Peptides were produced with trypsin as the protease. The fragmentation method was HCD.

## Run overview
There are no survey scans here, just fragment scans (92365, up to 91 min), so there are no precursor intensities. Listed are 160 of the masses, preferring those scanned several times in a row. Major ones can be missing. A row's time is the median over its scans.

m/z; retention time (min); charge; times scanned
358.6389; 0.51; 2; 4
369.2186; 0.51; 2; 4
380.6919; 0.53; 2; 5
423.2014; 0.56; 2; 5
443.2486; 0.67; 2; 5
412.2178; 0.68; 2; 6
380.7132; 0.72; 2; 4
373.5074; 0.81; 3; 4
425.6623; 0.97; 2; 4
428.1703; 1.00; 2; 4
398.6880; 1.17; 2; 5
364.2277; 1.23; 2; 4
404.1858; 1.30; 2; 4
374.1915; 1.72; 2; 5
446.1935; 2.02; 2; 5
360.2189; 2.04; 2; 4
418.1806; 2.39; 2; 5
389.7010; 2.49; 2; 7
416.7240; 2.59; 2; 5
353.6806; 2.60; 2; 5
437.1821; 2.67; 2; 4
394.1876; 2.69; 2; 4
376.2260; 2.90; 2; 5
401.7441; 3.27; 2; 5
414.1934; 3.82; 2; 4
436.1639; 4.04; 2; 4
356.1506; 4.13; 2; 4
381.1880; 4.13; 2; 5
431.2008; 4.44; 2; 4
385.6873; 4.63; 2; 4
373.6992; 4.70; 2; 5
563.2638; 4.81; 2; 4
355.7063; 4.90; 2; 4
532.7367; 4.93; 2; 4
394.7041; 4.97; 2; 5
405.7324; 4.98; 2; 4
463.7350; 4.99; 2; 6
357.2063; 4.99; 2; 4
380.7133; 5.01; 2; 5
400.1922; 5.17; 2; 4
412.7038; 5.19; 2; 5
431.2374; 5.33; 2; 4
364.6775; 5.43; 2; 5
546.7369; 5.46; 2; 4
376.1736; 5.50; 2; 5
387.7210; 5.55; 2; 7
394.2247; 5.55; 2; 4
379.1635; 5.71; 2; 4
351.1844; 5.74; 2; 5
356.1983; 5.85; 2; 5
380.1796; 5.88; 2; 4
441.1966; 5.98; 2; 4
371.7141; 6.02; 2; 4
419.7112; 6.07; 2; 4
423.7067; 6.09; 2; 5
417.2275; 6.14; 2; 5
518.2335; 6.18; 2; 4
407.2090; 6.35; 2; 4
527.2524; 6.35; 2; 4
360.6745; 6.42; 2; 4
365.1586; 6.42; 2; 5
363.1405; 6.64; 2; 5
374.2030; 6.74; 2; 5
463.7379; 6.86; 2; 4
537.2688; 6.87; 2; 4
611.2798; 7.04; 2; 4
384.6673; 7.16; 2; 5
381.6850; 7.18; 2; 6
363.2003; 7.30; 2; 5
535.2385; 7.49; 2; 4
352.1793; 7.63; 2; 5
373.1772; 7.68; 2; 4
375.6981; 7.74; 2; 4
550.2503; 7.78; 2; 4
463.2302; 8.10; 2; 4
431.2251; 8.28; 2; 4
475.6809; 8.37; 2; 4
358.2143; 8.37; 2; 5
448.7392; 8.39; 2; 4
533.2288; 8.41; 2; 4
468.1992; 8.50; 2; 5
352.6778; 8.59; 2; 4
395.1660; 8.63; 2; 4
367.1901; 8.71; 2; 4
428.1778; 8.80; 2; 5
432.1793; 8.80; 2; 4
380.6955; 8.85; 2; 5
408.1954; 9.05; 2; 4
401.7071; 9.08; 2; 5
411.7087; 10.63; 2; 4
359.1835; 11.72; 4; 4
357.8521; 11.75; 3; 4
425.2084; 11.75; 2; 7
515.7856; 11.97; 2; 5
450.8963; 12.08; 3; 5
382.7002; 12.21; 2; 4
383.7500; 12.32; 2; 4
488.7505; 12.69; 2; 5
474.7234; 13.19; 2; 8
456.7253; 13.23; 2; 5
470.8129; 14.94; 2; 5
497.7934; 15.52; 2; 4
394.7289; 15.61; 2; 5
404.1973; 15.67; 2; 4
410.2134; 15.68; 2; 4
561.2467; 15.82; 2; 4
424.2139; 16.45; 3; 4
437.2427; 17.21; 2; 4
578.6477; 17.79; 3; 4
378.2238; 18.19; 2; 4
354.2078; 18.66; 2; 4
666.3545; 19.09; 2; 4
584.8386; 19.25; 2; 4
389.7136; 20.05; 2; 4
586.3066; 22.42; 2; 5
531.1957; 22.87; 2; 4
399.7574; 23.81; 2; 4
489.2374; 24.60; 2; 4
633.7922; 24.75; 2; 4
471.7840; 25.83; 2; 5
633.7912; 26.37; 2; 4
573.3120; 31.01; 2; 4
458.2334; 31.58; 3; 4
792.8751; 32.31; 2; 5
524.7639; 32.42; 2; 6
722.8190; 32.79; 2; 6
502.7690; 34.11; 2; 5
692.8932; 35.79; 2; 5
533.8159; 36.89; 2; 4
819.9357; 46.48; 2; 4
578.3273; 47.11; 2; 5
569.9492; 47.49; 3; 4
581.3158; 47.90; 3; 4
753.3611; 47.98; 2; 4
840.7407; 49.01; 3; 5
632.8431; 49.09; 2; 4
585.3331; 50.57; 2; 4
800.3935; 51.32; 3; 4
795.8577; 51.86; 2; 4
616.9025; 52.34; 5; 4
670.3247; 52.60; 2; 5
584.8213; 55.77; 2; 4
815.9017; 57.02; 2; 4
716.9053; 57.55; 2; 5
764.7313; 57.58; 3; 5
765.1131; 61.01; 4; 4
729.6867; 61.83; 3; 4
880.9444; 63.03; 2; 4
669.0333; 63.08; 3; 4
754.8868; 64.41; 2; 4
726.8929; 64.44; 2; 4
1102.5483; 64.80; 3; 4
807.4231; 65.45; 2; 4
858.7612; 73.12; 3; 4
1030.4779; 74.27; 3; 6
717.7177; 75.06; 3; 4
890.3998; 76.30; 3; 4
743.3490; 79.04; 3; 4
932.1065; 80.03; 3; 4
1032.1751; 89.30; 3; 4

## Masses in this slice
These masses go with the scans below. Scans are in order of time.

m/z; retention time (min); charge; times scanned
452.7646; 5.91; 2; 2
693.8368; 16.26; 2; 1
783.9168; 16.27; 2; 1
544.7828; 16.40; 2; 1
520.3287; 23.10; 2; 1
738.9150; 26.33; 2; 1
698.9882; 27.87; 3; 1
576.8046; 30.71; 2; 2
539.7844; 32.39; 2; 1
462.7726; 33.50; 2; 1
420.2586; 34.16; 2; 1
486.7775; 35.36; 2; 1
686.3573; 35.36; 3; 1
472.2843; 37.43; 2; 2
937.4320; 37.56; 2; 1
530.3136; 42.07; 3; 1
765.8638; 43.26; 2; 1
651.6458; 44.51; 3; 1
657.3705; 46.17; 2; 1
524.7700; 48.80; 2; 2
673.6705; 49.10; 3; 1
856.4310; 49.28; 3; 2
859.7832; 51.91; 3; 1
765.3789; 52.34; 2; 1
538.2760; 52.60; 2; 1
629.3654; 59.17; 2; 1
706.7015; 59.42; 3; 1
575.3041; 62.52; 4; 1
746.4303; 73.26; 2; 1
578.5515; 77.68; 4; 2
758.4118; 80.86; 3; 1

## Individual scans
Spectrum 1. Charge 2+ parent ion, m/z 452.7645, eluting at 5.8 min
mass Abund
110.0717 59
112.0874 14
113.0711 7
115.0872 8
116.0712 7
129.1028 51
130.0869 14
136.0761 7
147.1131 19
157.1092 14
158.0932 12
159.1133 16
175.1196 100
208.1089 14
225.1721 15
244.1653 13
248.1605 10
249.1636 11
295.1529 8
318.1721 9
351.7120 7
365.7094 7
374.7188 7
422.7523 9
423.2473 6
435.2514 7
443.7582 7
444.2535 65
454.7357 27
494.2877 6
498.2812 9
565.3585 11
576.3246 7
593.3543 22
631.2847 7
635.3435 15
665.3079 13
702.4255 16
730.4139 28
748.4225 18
Assigned peaks: y1 +R (175.1196), y4 +SVH (498.2812), y5 +H (635.3435), y5++ (318.1721), y6 +I (748.4225), y6++ (374.7188), b4 (494.2877), b5 +V (593.3543), b6 +H (730.4139), b6++ (365.7094), y1-H2O (157.1092), y1-NH3 (158.0932), y2-NH3 (295.1529), b5-NH3 (576.3246), a5 (565.3585), precursor-H2O++ (443.7582), precursor-NH3++ (444.2535), immonium H (110.0717), immonium R-NH3 (112.0874)
Best candidate: RIHSVHR, moderate, 70% or RLHSVHR, very weak, 30%
I/L variants: identical fragment masses.

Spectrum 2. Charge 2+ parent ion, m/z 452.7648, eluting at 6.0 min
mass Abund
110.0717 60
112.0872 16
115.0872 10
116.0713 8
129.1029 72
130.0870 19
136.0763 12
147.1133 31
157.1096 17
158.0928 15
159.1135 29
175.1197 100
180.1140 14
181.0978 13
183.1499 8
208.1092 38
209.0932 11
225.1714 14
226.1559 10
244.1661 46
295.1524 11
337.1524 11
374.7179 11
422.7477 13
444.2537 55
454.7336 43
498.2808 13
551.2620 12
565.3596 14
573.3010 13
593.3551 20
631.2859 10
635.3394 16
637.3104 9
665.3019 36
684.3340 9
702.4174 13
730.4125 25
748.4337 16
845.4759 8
Assigned peaks: y1 +R (175.1197), y4 +SVH (498.2808), y5 +H (635.3394), y6++ +I (374.7179), b5 (593.3551), b6 +H (730.4125), y1-H2O (157.1096), y1-NH3 (158.0928), y2-NH3 (295.1524), a5 (565.3596), a6 (702.4174), precursor-NH3++ (444.2537), immonium H (110.0717), immonium R-NH3 (112.0872)
Best candidate: RIHSVHR, moderate, 70% or RLHSVHR, very weak, 30%
I/L variants: identical fragment masses.

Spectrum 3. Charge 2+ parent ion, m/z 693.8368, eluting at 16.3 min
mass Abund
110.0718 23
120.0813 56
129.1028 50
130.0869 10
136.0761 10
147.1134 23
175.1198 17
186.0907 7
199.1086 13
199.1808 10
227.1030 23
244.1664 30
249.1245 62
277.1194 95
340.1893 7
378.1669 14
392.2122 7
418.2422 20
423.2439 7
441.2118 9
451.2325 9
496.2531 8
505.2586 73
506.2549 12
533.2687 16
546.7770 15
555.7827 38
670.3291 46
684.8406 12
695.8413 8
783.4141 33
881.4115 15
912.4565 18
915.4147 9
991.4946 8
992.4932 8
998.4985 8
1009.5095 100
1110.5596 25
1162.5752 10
Assigned peaks: y1 +K (147.1134), y3 +RD (418.2422), y4 +D (533.2687), y5 +H (670.3291), y6 +I (783.4141), y6++ (392.2122), y7 +E (912.4565), y8 +P (1009.5095), y8++ (505.2586), y9 +T (1110.5596), y9++ (555.7827), b2 +FE (277.1194), b3 +T (378.1669), y1-H2O (129.1028), y1-NH3 (130.0869), y8-H2O (991.4946), y8-H2O++ (496.2531), y9-H2O++ (546.7770), a2 (249.1245), int. TP (199.1086), int. PE (227.1030), int. PEI (340.1893), immonium H (110.0718), immonium F (120.0813), y8-H2O 13C (992.4932)
Best candidate: FETPEIHDRDK, very strong, 99%

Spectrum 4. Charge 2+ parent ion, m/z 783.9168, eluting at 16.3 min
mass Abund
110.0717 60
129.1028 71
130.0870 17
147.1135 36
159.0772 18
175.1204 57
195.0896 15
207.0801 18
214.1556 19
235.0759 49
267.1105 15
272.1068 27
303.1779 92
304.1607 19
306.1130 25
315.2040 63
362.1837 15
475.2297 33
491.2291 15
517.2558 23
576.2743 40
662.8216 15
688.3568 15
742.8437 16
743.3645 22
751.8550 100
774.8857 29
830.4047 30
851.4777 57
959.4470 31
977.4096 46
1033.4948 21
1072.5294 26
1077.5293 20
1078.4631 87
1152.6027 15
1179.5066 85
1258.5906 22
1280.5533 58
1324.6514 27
Assigned peaks: y1 +R (175.1204), y7 (851.4777), y10 +DSV (1152.6027), b13-NH3++ (688.3568), immonium H (110.0717)
Best candidate: KNTADSVPLEHVTR, weak, 60%
Probably co-isolated: M[Oxidation]SAGELESGNAGEPAK (2+), giving y1 (147.1135), b2 (235.0759), b3 (306.1130), y3 (315.2040), y8 (743.3645), y9 (830.4047), y10 (959.4470), y11 (1072.5294), y13 (1258.5906)

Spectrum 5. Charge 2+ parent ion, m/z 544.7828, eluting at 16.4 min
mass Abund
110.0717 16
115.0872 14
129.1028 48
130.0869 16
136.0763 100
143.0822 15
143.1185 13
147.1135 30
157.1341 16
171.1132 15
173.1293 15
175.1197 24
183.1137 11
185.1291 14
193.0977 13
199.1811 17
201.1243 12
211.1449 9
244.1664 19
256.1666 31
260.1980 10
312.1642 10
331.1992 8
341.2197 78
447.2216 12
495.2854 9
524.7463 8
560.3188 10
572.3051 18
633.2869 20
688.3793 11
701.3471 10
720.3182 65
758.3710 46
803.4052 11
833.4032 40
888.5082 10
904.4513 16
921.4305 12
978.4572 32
Assigned peaks: y1 +K (147.1135), y4 +GNE (447.2216), y6 +GE (633.2869), y7 +S (720.3182), y8 +L (833.4032), b2 +AA (143.0822), b3 +I (256.1666), y1-H2O (129.1028), y1-NH3 (130.0869), a2 (115.0872)
Best candidate: AAILSGEGNEK, very strong, 99%

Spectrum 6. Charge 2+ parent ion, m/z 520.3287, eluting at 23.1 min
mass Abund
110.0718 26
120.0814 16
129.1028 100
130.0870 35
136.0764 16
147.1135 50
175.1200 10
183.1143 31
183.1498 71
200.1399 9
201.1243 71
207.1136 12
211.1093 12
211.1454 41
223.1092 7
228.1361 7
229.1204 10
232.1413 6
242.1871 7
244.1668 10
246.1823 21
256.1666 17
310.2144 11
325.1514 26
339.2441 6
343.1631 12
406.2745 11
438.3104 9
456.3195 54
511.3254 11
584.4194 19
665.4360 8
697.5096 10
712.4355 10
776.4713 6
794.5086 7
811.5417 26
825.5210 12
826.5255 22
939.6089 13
Assigned peaks: y1 +K (147.1135), y2 +V (246.1823), y4 +PI (456.3195), y5 +K (584.4194), y6 +L (697.5096), y7 +N (811.5417), y7++ (406.2745), b2 +EV (229.1204), b3 +N (343.1631), y1-H2O (129.1028), y1-NH3 (130.0870), y4-H2O (438.3104), y7-NH3 (794.5086), b2-H2O (211.1093), b3-H2O (325.1514), b7-H2O (776.4713), a2 (201.1243), precursor-H2O++ (511.3254), int. PI-CO (183.1498), int. NL-CO (200.1399), int. PI (211.1454), int. NL (228.1361), int. LK (242.1871), int. PIV (310.2144)
Best candidate: EVNLKPIVK, very strong, 99%

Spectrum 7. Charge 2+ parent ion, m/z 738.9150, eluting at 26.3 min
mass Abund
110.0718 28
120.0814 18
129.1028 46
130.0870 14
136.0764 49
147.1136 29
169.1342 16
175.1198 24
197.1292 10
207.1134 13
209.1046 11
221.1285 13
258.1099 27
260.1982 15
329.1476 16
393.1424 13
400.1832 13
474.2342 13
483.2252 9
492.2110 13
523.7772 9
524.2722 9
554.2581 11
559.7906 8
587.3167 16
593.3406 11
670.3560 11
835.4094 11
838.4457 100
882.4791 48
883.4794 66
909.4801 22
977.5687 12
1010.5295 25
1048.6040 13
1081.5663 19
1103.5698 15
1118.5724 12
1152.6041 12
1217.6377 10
Assigned peaks: y1 +K (147.1136), y2 +I (260.1982), y9 (977.5687), y10 +A (1048.6040), y11++ +H (593.3406), b9++ (524.2722), b10 +A (1118.5724), b10++ (559.7906), b11 +V (1217.6377), y1-H2O (129.1028), y1-NH3 (130.0870), immonium H (110.0718), immonium F (120.0814), immonium Y (136.0764)
Best candidate: KYHAFLASEAVIK, very strong, 99%

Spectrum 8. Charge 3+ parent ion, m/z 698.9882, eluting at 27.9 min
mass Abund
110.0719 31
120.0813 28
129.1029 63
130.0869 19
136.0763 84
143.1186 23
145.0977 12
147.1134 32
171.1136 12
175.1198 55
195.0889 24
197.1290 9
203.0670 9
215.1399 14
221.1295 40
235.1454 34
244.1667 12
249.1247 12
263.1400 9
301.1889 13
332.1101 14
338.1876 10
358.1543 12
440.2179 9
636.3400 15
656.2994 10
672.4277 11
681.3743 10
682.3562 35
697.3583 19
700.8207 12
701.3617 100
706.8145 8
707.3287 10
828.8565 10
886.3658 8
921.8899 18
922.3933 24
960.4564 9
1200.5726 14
Assigned peaks: y1 +R (175.1198), y12 (1200.5726), y14++ +AE (700.8207), b2 +YV (263.1400), y13-H2O++ (656.2994), a2 (235.1454), int. SDE (332.1101), immonium H (110.0719), immonium Y (136.0763)
Best candidate: YVSDEVAEGGSSSEHDGVLR at M+2, weak, 60%

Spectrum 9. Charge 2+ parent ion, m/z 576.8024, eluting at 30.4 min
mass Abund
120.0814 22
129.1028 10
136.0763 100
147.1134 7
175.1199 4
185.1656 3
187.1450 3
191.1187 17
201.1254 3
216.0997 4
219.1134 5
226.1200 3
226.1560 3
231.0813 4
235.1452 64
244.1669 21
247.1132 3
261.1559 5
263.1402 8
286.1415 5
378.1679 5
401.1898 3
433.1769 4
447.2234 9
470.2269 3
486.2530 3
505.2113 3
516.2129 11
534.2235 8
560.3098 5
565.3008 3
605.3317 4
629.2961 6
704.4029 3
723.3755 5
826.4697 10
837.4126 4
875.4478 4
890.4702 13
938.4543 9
Assigned peaks: y1 +K (147.1134), y2 +P (244.1669), y5 +M[Oxidation]TI (605.3317), y6 +V (704.4029), y8 +DA (890.4702), b2 +YV (263.1402), b3 +D (378.1679), y1-H2O (129.1028), y2-H2O (226.1560), y8-CH4SO (826.4697), a2 (235.1452), int. VM[Oxidation] (247.1132), int. VDA (286.1415), int. DAVM[Oxidation] (433.1769), immonium Y (136.0763)
Best candidate: YVDAVM[Oxidation]TIPK, very strong, 99%

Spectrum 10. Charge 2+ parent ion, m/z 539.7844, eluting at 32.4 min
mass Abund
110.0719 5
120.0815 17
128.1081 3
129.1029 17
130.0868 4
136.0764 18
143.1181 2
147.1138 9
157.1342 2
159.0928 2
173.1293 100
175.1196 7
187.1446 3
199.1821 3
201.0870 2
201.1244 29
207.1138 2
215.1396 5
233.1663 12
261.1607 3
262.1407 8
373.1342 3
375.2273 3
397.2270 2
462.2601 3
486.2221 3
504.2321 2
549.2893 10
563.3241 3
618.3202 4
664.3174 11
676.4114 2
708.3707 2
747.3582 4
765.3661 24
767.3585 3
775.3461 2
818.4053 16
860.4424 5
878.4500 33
Assigned peaks: y1 +K (147.1138), y2 +D (262.1407), y3 +L (375.2273), y4 +S (462.2601), y5 +S (549.2893), y6 +D (664.3174), y7 +T (765.3661), y8 +L (878.4500), b2 +SI (201.1244), y1-H2O (129.1029), y1-NH3 (130.0868), y7-H2O (747.3582), y8-H2O (860.4424), a2 (173.1293), int. LT-CO (187.1446), int. LT (215.1396)
Best candidate: SILTDSSLDK, very strong, 99%

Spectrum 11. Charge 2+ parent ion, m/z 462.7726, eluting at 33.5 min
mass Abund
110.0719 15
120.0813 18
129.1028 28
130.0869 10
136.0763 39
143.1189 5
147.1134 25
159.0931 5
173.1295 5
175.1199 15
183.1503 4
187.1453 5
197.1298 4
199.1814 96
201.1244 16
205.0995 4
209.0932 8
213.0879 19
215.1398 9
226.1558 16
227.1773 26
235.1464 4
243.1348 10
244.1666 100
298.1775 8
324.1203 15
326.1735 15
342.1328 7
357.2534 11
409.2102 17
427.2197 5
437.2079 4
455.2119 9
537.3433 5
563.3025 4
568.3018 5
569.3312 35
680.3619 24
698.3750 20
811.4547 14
Assigned peaks: y1 +K (147.1134), y2 +P (244.1666), y3 +I (357.2534), y5 +PD (569.3312), y6 +E (698.3750), y7 +I (811.4547), b2 +II (227.1773), b5 +EPD (568.3018), y1-H2O (129.1028), y1-NH3 (130.0869), y2-H2O (226.1558), y6-H2O (680.3619), a2 (199.1814), int. PD (213.0879), int. IE-CO (215.1398), int. IE (243.1348), int. EPD-H2O (324.1203), int. PDI (326.1735), int. EPD (342.1328), int. IEPD (455.2119)
Best candidate: IIEPDIPK, very strong, 99%

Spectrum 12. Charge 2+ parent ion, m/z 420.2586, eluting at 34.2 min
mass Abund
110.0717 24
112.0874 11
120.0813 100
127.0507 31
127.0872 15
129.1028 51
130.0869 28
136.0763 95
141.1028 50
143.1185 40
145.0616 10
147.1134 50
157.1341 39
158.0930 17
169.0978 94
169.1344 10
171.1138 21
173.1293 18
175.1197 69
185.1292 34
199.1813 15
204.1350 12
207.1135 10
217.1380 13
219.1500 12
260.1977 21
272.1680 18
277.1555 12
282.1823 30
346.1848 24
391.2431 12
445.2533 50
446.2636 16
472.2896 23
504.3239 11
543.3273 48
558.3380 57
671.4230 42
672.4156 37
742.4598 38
Assigned peaks: y1 +R (175.1197), y4 +GGG (346.1848), y5 +V (445.2533), y6 +I (558.3380), y7 +I (671.4230), y8 +A (742.4598), b2 +PA (169.0978), b3 +I (282.1823), y1-NH3 (158.0930), a2 (141.1028), immonium R-NH3 (112.0874)
Best candidate: PAIIVGGGR, very strong, 99%

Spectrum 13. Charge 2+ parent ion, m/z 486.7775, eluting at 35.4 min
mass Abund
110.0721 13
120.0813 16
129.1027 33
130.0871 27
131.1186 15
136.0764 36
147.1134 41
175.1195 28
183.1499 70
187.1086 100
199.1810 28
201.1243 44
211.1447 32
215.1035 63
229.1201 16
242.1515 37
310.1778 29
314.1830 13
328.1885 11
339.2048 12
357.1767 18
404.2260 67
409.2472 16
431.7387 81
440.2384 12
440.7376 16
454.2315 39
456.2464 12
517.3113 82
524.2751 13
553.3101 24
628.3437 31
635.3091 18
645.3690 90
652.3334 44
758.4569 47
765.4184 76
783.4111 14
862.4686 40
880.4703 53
Assigned peaks: y1 +R (175.1195), y4 +GAT (404.2260), y5 +L (517.3113), y6 +Q (645.3690), y7 +I (758.4569), b2 +DV (215.1035), b3 +I (328.1885), b4 +Q (456.2464), y6-NH3 (628.3437), y6-H2O++ (314.1830), b3-H2O (310.1778), a2 (187.1086), int. LGA (242.1515)
Best candidate: DVIQLGATR, very strong, 99%

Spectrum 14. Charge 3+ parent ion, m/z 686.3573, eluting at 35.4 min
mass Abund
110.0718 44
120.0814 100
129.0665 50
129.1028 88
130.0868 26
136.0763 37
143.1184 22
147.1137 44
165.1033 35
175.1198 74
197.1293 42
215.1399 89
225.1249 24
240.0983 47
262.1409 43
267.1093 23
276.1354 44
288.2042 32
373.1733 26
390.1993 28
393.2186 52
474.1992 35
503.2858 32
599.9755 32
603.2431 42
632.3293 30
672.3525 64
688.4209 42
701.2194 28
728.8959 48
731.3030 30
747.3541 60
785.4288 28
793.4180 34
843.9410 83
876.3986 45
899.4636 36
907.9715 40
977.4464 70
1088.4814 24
Assigned peaks: y1 +R (175.1198), y5 (672.3525), y6 +L (785.4288), y6++ (393.2186), y12++ (728.8959), y13++ +E (793.4180), y14++ +T (843.9410), y15++ +Q (907.9715), y15-NH3++ (899.4636), b2-H2O (225.1249), a2 (215.1399)
Best candidate: EIQTEISLKDDLPERDR, strong, 90%

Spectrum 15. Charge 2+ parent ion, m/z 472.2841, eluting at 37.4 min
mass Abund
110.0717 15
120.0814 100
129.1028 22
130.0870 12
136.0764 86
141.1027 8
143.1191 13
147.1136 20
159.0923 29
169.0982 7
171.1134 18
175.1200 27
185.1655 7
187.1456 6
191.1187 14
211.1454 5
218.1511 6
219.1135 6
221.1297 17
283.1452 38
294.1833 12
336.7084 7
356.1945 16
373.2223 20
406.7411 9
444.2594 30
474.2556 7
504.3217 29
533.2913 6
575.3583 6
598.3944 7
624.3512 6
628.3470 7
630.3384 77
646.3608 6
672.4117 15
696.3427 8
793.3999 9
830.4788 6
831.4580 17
Assigned peaks: y1 +K (147.1136), y2 +F (294.1833), y4 +PL (504.3217), y5 +A (575.3583), y6 +P (672.4117), y6++ (336.7084), y8 +GT (830.4788), b2 +IG (171.1134), y1-H2O (129.1028), y1-NH3 (130.0870), y8-H2O++ (406.7411), a2 (143.1191), immonium F (120.0814)
Best candidate: IGTPAPLFK, very strong, 99%

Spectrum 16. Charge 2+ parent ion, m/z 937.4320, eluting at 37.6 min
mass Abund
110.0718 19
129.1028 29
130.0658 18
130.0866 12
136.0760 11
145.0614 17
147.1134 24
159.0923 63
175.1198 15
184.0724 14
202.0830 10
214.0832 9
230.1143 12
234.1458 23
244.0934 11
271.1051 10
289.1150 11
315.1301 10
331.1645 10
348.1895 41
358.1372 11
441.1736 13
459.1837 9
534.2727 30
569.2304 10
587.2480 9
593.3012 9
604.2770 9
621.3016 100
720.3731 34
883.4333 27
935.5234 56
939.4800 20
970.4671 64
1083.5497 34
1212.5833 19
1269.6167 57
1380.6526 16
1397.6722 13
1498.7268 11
Assigned peaks: y1 +K (147.1134), y2 +S (234.1458), y3 +N (348.1895), y4 +W (534.2727), y5 +S (621.3016), y6 +V (720.3731), y7 +Y (883.4333), y8 +S (970.4671), y9 +I (1083.5497), y11 +GE (1269.6167), y12 +Q (1397.6722), y13 +T (1498.7268), b2 +GS (145.0614), b3 +G (202.0830), b4 +S (289.1150), y1-H2O (129.1028), y1-NH3 (130.0866), y3-NH3 (331.1645), y5-NH3 (604.2770), y12-NH3 (1380.6526), b3-H2O (184.0724), b4-H2O (271.1051), b5-H2O (358.1372), b6-H2O (459.1837), b7-H2O (587.2480), int. TQ (230.1143), int. QGE (315.1301), immonium Y (136.0760), immonium W (159.0923)
Best candidate: GSGSSTQGEISYVSWNSK, very strong, 99%

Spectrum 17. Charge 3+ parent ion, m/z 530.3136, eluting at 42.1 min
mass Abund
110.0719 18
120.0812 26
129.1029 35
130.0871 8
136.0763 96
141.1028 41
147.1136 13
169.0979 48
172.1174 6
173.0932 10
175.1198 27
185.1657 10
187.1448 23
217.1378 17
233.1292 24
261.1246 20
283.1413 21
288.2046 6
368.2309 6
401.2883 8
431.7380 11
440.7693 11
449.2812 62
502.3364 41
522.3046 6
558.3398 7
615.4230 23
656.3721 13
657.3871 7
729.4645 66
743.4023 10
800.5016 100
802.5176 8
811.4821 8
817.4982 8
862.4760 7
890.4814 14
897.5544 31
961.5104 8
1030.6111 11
Assigned peaks: none
Best candidate: none found
Seems to contain ions of: YPANITLLR (2+), giving y1 (175.1198), b2 (261.1246), y2 (288.2046), y3 (401.2883), y4 (502.3364), y5 (615.4230), y6 (729.4645), y7 (800.5016), y8 (897.5544)

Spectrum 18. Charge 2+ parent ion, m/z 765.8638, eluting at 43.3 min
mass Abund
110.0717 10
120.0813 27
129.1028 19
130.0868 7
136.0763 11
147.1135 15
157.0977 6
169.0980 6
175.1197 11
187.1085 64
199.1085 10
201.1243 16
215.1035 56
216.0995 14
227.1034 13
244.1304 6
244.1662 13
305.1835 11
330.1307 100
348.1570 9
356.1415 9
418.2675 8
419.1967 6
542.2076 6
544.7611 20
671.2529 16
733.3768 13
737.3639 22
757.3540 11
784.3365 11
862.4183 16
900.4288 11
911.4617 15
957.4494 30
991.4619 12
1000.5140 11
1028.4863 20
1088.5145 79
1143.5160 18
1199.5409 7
Assigned peaks: y1 +K (147.1135), y3 +SA (305.1835), y4 +I (418.2675), y7 +GEE (733.3768), y8 +E (862.4183), y9 +E (991.4619), y10 +P (1088.5145), y10++ (544.7611), b2 +DV (215.1035), b3 +D (330.1307), y1-H2O (129.1028), y1-NH3 (130.0868), y2-NH3 (201.1243), a2 (187.1085), precursor-NH3++ (757.3540), int. PE-CO (199.1085), int. PE (227.1034), int. PEEGE (542.2076), int. PEEGEE (671.2529)
Best candidate: DVDLPEEGEEISAK, very strong, 99%

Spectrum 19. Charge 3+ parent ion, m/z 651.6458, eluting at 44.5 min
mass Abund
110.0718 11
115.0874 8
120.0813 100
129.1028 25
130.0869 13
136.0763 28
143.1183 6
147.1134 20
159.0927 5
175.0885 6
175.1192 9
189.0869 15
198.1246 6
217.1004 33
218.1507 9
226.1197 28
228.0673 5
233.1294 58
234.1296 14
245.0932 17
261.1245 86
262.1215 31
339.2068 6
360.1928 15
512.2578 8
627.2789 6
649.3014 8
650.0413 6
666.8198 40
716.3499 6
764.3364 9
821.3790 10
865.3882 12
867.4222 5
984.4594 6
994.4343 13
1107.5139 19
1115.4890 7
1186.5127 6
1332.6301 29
Assigned peaks: y1 +K (147.1134), y2 +A (218.1507), y4 +YM (512.2578), y5 +D (627.2789), y6 +H (764.3364), y7 +T (865.3882), y8 +E (994.4343), y9 +I (1107.5139), y11 +PQ (1332.6301), y11++ (666.8198), y12++ +V (716.3499), b2 +FN (262.1215), y1-H2O (129.1028), y1-NH3 (130.0869), b2-NH3 (245.0932), int. PQ-CO (198.1246), int. PQ (226.1197), int. PY-CO (233.1294), int. PY (261.1245), int. PQI (339.2068), int. PYV (360.1928), immonium H (110.0718), immonium F (120.0813), immonium Y (136.0763)
Best candidate: FNPYVPQIETHDYMAK, very strong, 99%

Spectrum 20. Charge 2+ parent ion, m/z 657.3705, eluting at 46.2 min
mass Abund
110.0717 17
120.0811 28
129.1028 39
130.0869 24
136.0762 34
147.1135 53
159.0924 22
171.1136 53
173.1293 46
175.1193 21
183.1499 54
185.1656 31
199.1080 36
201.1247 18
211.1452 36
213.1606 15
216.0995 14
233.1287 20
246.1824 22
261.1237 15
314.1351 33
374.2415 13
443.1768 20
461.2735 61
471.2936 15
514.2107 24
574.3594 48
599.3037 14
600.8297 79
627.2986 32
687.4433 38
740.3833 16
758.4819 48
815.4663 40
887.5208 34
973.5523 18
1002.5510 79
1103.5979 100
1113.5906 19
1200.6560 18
Assigned peaks: y1 +K (147.1135), y2 +V (246.1824), y3 +Q (374.2415), y4 +S (461.2735), y5 +L (574.3594), y6 +L (687.4433), y7 +A (758.4819), y8 +E (887.5208), y9 +D (1002.5510), y10 +T (1103.5979), y11 +P (1200.6560), y11++ (600.8297), b2 +LP (211.1452), b6 (627.2986), b7 +L (740.3833), y1-H2O (129.1028), y1-NH3 (130.0869), a2 (183.1499), a6 (599.3037), int. PT-CO (171.1136), int. LS-CO (173.1293), int. PT (199.1080), int. LS (201.1247), int. SQ (216.0995), int. PTD (314.1351), int. PTDE (443.1768)
Best candidate: LPTDEALLSQVK, very strong, 99%

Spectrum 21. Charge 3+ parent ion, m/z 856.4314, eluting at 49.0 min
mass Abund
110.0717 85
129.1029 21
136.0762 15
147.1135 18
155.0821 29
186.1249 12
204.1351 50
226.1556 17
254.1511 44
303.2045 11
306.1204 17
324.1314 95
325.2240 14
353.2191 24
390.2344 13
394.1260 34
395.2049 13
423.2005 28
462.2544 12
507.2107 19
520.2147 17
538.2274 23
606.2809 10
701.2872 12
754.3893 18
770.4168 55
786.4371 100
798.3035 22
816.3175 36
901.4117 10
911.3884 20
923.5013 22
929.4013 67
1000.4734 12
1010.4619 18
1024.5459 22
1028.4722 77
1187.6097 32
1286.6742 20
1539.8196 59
Assigned peaks: y1 +K (147.1135), y2 +G (204.1351), y3 +V (303.2045), y4 +S (390.2344), y8 (786.4371), y9 +H (923.5013), y9++ (462.2544), y10 +T (1024.5459), y11 +Y (1187.6097), y12 +V (1286.6742), y15 +PGV (1539.8196), y15++ (770.4168), b3 +EGH (324.1314), b4 +V (423.2005), b5 +D (538.2274), b6 +Y (701.2872), b7 +D (816.3175), b8 +L (929.4013), b9 +V (1028.4722), y1-H2O (129.1029), y2-H2O (186.1249), b3-H2O (306.1204), b5-H2O (520.2147), b7-H2O (798.3035), b8-H2O (911.3884), b9-H2O (1010.4619), a4 (395.2049), a8 (901.4117), a9 (1000.4734), int. PG (155.0821), int. VPG (254.1511), int. VPGV (353.2191), int. DYD (394.1260), int. DYDL (507.2107), immonium H (110.0717), immonium Y (136.0762)
Best candidate: EGHVDYDLVPGVVYTHPEVASVGK, very strong, 99%

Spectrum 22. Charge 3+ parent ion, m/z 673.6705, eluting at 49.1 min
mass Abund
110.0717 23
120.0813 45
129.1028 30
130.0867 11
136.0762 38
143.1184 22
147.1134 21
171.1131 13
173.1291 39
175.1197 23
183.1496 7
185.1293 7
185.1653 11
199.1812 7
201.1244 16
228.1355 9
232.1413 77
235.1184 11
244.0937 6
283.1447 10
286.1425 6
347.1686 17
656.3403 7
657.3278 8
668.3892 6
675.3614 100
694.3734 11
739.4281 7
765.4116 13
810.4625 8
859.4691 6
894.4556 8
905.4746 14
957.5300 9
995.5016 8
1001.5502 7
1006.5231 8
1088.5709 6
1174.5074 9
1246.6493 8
Assigned peaks: y1 +R (175.1197), y6 (668.3892), y7 +A (739.4281), y8 +A (810.4625), y9 +F (957.5300), y10 +M (1088.5709), y12 +SA (1246.6493), b2 +TV (201.1244), a2 (173.1291), immonium H (110.0717), immonium F (120.0813)
Best candidate: TVTNDELSAMFAAHGTVVR, strong, 90%

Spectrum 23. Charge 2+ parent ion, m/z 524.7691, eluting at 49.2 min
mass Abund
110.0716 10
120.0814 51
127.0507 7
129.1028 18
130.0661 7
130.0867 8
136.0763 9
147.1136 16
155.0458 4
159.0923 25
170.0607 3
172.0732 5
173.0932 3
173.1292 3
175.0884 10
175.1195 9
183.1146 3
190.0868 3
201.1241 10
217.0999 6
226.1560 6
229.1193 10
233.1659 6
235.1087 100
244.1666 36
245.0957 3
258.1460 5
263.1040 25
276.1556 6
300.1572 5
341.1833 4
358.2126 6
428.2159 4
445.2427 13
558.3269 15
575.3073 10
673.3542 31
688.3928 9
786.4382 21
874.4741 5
Assigned peaks: y1 +K (147.1136), y2 +P (244.1666), y3 +N (358.2126), y4 +S (445.2427), y5 +I (558.3269), y6 +D (673.3542), y7 +L (786.4382), b2 +DF (263.1040), y1-H2O (129.1028), y1-NH3 (130.0867), y2-H2O (226.1560), y3-NH3 (341.1833), y4-NH3 (428.2159), b2-H2O (245.0957), a2 (235.1087), int. IS-CO (173.1292), int. IS-H2O (183.1146), int. IS (201.1241), int. LD (229.1193), immonium F (120.0814)
Best candidate: DFLDISNPK, very strong, 99%

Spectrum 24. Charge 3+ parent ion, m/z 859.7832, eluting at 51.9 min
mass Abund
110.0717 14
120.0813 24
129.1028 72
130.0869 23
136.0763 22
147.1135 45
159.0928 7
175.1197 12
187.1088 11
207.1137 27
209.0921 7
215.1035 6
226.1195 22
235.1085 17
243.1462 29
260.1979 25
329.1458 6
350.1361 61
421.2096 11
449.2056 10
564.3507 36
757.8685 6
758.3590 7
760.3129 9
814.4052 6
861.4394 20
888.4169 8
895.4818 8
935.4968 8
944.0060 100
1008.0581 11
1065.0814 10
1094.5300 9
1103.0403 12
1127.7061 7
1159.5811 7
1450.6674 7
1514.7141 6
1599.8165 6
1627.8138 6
Assigned peaks: y1 +K (147.1135), y2 +L (260.1979), y12 (1127.7061), y12++ (564.3507), y18++ (895.4818), y19++ +P (944.0060), y20++ +K (1008.0581), y21++ +N (1065.0814), b2 +SF (235.1085), b3 +D (350.1361), b4 +V (449.2056), b13 (1450.6674), b22++ (1103.0403), b23++ +I (1159.5811), y1-H2O (129.1028), y1-NH3 (130.0869), y19-NH3++ (935.4968), b22-NH3++ (1094.5300), a2 (207.1137), a4 (421.2096), int. DV-CO (187.1088), int. DV (215.1035), int. NK (243.1462), int. DVN (329.1458), immonium F (120.0813)
Best candidate: SFDVNKPGFEVDDIRGGVAGGSILK, strong, 90%

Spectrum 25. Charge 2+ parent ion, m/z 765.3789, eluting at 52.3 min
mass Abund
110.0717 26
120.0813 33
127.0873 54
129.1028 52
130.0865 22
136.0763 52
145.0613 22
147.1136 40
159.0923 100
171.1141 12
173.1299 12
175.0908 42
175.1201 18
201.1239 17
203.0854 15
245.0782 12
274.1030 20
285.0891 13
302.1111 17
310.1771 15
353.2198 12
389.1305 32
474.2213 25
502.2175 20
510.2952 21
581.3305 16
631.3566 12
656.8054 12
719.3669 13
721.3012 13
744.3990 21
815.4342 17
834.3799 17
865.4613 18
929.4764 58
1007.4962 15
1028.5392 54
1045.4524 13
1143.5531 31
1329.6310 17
Assigned peaks: y1 +K (147.1136), y4 +TYV (510.2952), y5 +A (581.3305), y6 +Y (744.3990), y7 +A (815.4342), y8 +N (929.4764), y9 +V (1028.5392), b2 +SG (145.0613), b3 +E (274.1030), b4 +D (389.1305), b5 +L (502.2175), y1-H2O (129.1028), y1-NH3 (130.0865), a5 (474.2213), immonium Y (136.0763)
Best candidate: SGEDLVNAYATYVK, very strong, 99%
Probably co-isolated: AMWDYSFHALYK (2+), giving b2 (203.0854), y2 (310.1771), y5 (631.3566), y7 (865.4613), y9 (1143.5531), y10 (1329.6310)

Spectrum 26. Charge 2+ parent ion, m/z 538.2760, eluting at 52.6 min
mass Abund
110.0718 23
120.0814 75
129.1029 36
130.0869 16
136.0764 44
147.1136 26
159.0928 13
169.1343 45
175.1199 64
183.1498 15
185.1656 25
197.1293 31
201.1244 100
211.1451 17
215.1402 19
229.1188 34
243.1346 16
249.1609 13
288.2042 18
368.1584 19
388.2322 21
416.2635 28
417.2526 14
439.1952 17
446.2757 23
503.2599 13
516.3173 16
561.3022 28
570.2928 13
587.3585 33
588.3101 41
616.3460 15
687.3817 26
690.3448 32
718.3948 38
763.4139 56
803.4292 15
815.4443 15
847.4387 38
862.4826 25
Assigned peaks: y1 +R (175.1199), y2 +L (288.2042), y4 +VE (516.3173), y5 +A (587.3585), y6 +M (718.3948), y7 +E (847.4387), b2 +DL (229.1188), a2 (201.1244)
Best candidate: DLEMAVELR, very strong, 99%

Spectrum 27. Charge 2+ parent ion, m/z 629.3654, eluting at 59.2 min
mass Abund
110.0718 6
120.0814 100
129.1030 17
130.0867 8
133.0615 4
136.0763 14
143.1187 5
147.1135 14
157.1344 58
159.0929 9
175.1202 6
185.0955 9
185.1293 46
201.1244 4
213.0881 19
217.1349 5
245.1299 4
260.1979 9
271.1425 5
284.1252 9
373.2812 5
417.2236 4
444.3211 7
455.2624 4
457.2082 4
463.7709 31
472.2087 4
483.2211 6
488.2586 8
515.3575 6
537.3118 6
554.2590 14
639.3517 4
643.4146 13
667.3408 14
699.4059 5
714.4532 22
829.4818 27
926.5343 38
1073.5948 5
Assigned peaks: y1 +K (147.1135), y2 +L (260.1979), y3 +L (373.2812), y4 +A (444.3211), y5 +A (515.3575), y7 +GA (643.4146), y8 +A (714.4532), y9 +D (829.4818), y10 +P (926.5343), y10++ (463.7709), y11 +F (1073.5948), b2 +AI (185.1293), y1-H2O (129.1030), y1-NH3 (130.0867), y10-NH3++ (455.2624), a2 (157.1344), int. PD (213.0881), int. FP-CO (217.1349), int. FP (245.1299), int. AGAA (271.1425), int. PDA (284.1252), int. PDAGAA (483.2211), immonium F (120.0814)
Best candidate: AIFPDAGAAALLK, very strong, 99%

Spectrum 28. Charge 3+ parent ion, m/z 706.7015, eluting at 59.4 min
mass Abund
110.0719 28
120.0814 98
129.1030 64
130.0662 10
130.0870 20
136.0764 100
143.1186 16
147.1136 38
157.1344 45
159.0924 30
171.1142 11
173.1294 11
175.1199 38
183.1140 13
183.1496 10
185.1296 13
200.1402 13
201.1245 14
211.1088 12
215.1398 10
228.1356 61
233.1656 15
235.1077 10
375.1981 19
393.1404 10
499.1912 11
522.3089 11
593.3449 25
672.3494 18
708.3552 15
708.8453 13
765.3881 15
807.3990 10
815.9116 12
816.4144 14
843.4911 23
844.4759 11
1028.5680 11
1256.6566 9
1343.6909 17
Assigned peaks: y1 +R (175.1199), y4 +FTV (522.3089), y5 +A (593.3449), y7 +HL (843.4911), y9 +GQ (1028.5680), y11 +NN (1256.6566), y12 +S (1343.6909), y12++ (672.3494), y13++ +W (765.3881), y14++ +T (815.9116), b2 +IN (228.1356), y14-NH3++ (807.3990), b2-NH3 (211.1088), a2 (200.1402), int. LA-CO (157.1344), int. TV-CO (173.1294), int. TV-H2O (183.1140), int. LA (185.1296), int. TV (201.1245), int. LT (215.1398), immonium H (110.0719), immonium F (120.0814), immonium W (159.0924), y14++ 13C (816.4144)
Best candidate: INFLTWSNNGQHLAFTVR, very strong, 99%

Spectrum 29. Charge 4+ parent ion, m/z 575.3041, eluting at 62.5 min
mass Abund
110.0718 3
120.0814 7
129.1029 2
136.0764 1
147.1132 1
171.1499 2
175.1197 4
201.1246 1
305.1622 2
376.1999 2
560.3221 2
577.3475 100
Assigned peaks: y1 +R (175.1197), a2 (171.1499), immonium H (110.0718), immonium F (120.0814), immonium Y (136.0764)
Best candidate: VVADTMHNYLLFEHLLQVR, weak, 60%

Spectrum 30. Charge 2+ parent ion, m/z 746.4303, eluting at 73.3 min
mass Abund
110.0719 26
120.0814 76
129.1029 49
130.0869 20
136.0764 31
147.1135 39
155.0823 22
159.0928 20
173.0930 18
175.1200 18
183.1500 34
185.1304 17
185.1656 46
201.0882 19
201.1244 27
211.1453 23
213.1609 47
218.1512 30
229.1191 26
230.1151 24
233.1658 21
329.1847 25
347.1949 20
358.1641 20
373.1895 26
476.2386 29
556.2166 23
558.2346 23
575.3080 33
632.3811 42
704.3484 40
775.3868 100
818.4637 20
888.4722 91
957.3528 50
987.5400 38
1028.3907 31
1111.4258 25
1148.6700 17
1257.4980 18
Assigned peaks: y1 +K (147.1135), y10 (1148.6700), b2 +VI (213.1609), y1-H2O (129.1029), y1-NH3 (130.0869), y6-NH3++ (347.1949), a2 (185.1656), immonium Y (136.0764)
Best candidate: VIMPLEVVLTSYK, strong, 90%

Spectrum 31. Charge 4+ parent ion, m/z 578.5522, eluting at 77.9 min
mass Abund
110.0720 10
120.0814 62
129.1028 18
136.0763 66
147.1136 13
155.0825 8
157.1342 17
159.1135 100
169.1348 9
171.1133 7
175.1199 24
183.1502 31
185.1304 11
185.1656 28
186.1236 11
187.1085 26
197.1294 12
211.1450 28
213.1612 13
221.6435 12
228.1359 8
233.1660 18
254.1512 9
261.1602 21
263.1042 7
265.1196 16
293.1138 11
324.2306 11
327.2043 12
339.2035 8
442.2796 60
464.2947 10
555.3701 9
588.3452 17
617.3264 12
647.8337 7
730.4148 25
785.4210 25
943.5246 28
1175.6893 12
Assigned peaks: y1 +R (175.1199), y4 +PIG (442.2796), y4++ (221.6435), y5 +I (555.3701), b2 +SV (187.1085), a2 (159.1135), int. IPI (324.2306), int. PLQ (339.2035), immonium Y (136.0763)
Best candidate: SVYEPLQTGLIAIDSM[Oxidation]IPIGR with a sodium ion in place of a proton (+21.982 Da) (unlocalised), weak, 40%

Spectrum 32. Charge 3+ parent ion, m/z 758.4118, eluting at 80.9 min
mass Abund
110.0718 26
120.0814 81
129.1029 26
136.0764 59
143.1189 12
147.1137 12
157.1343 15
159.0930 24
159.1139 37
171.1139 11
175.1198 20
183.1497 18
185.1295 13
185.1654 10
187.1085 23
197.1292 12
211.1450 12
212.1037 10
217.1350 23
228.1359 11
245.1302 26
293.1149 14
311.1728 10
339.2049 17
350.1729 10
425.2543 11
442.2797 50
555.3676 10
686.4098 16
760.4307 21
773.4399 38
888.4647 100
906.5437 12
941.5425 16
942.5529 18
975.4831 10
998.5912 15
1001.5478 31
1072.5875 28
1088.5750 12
Assigned peaks: y1 +R (175.1198), y4 +PIG (442.2797), y5 +I (555.3676), y6 +M (686.4098), y7 +S (773.4399), y8 +D (888.4647), y9 +I (1001.5478), y10 +A (1072.5875), b2 +SV (187.1085), b3 +Y (350.1729), b9 (975.4831), b10 +L (1088.5750), y4-NH3 (425.2543), a2 (159.1139), int. GL-CO (143.1189), int. IA-CO (157.1343), int. GL (171.1139), int. PL-CO (183.1497), int. IA (185.1295), int. PL (211.1450), int. YE (293.1149), int. PLQ (339.2049), immonium Y (136.0764)
Best candidate: SVYEPLQTGLIAIDSMIPIGR, very strong, 99%

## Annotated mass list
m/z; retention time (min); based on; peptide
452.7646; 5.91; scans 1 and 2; RIHSVHR (I or L uncertain)
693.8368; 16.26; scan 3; FETPEIHDRDK
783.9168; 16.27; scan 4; KNTADSVPLEHVTR (uncertain)
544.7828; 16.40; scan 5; AAILSGEGNEK
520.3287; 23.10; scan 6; EVNLKPIVK
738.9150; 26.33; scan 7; KYHAFLASEAVIK
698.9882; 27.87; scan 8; YVSDEVAEGGSSSEHDGVLR at M+2 (uncertain)
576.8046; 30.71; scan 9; YVDAVM[Oxidation]TIPK
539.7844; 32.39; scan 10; SILTDSSLDK
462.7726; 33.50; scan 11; IIEPDIPK
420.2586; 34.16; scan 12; PAIIVGGGR
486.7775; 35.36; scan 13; DVIQLGATR
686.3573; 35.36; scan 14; EIQTEISLKDDLPERDR
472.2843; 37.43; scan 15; IGTPAPLFK
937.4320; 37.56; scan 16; GSGSSTQGEISYVSWNSK
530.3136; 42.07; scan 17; no label
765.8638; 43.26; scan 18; DVDLPEEGEEISAK
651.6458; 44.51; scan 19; FNPYVPQIETHDYMAK
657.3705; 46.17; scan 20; LPTDEALLSQVK
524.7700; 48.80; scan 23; DFLDISNPK
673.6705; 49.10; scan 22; TVTNDELSAMFAAHGTVVR
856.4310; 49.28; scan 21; EGHVDYDLVPGVVYTHPEVASVGK
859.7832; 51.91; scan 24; SFDVNKPGFEVDDIRGGVAGGSILK
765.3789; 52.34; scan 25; SGEDLVNAYATYVK
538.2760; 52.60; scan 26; DLEMAVELR
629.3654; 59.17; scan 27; AIFPDAGAAALLK
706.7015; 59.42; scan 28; INFLTWSNNGQHLAFTVR
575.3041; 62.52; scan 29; VVADTMHNYLLFEHLLQVR (uncertain)
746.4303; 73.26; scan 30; VIMPLEVVLTSYK
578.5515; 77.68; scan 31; SVYEPLQTGLIAIDSM[Oxidation]IPIGR with a sodium ion in place of a proton (+21.982 Da) (unlocalised) (only a guess)
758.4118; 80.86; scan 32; SVYEPLQTGLIAIDSMIPIGR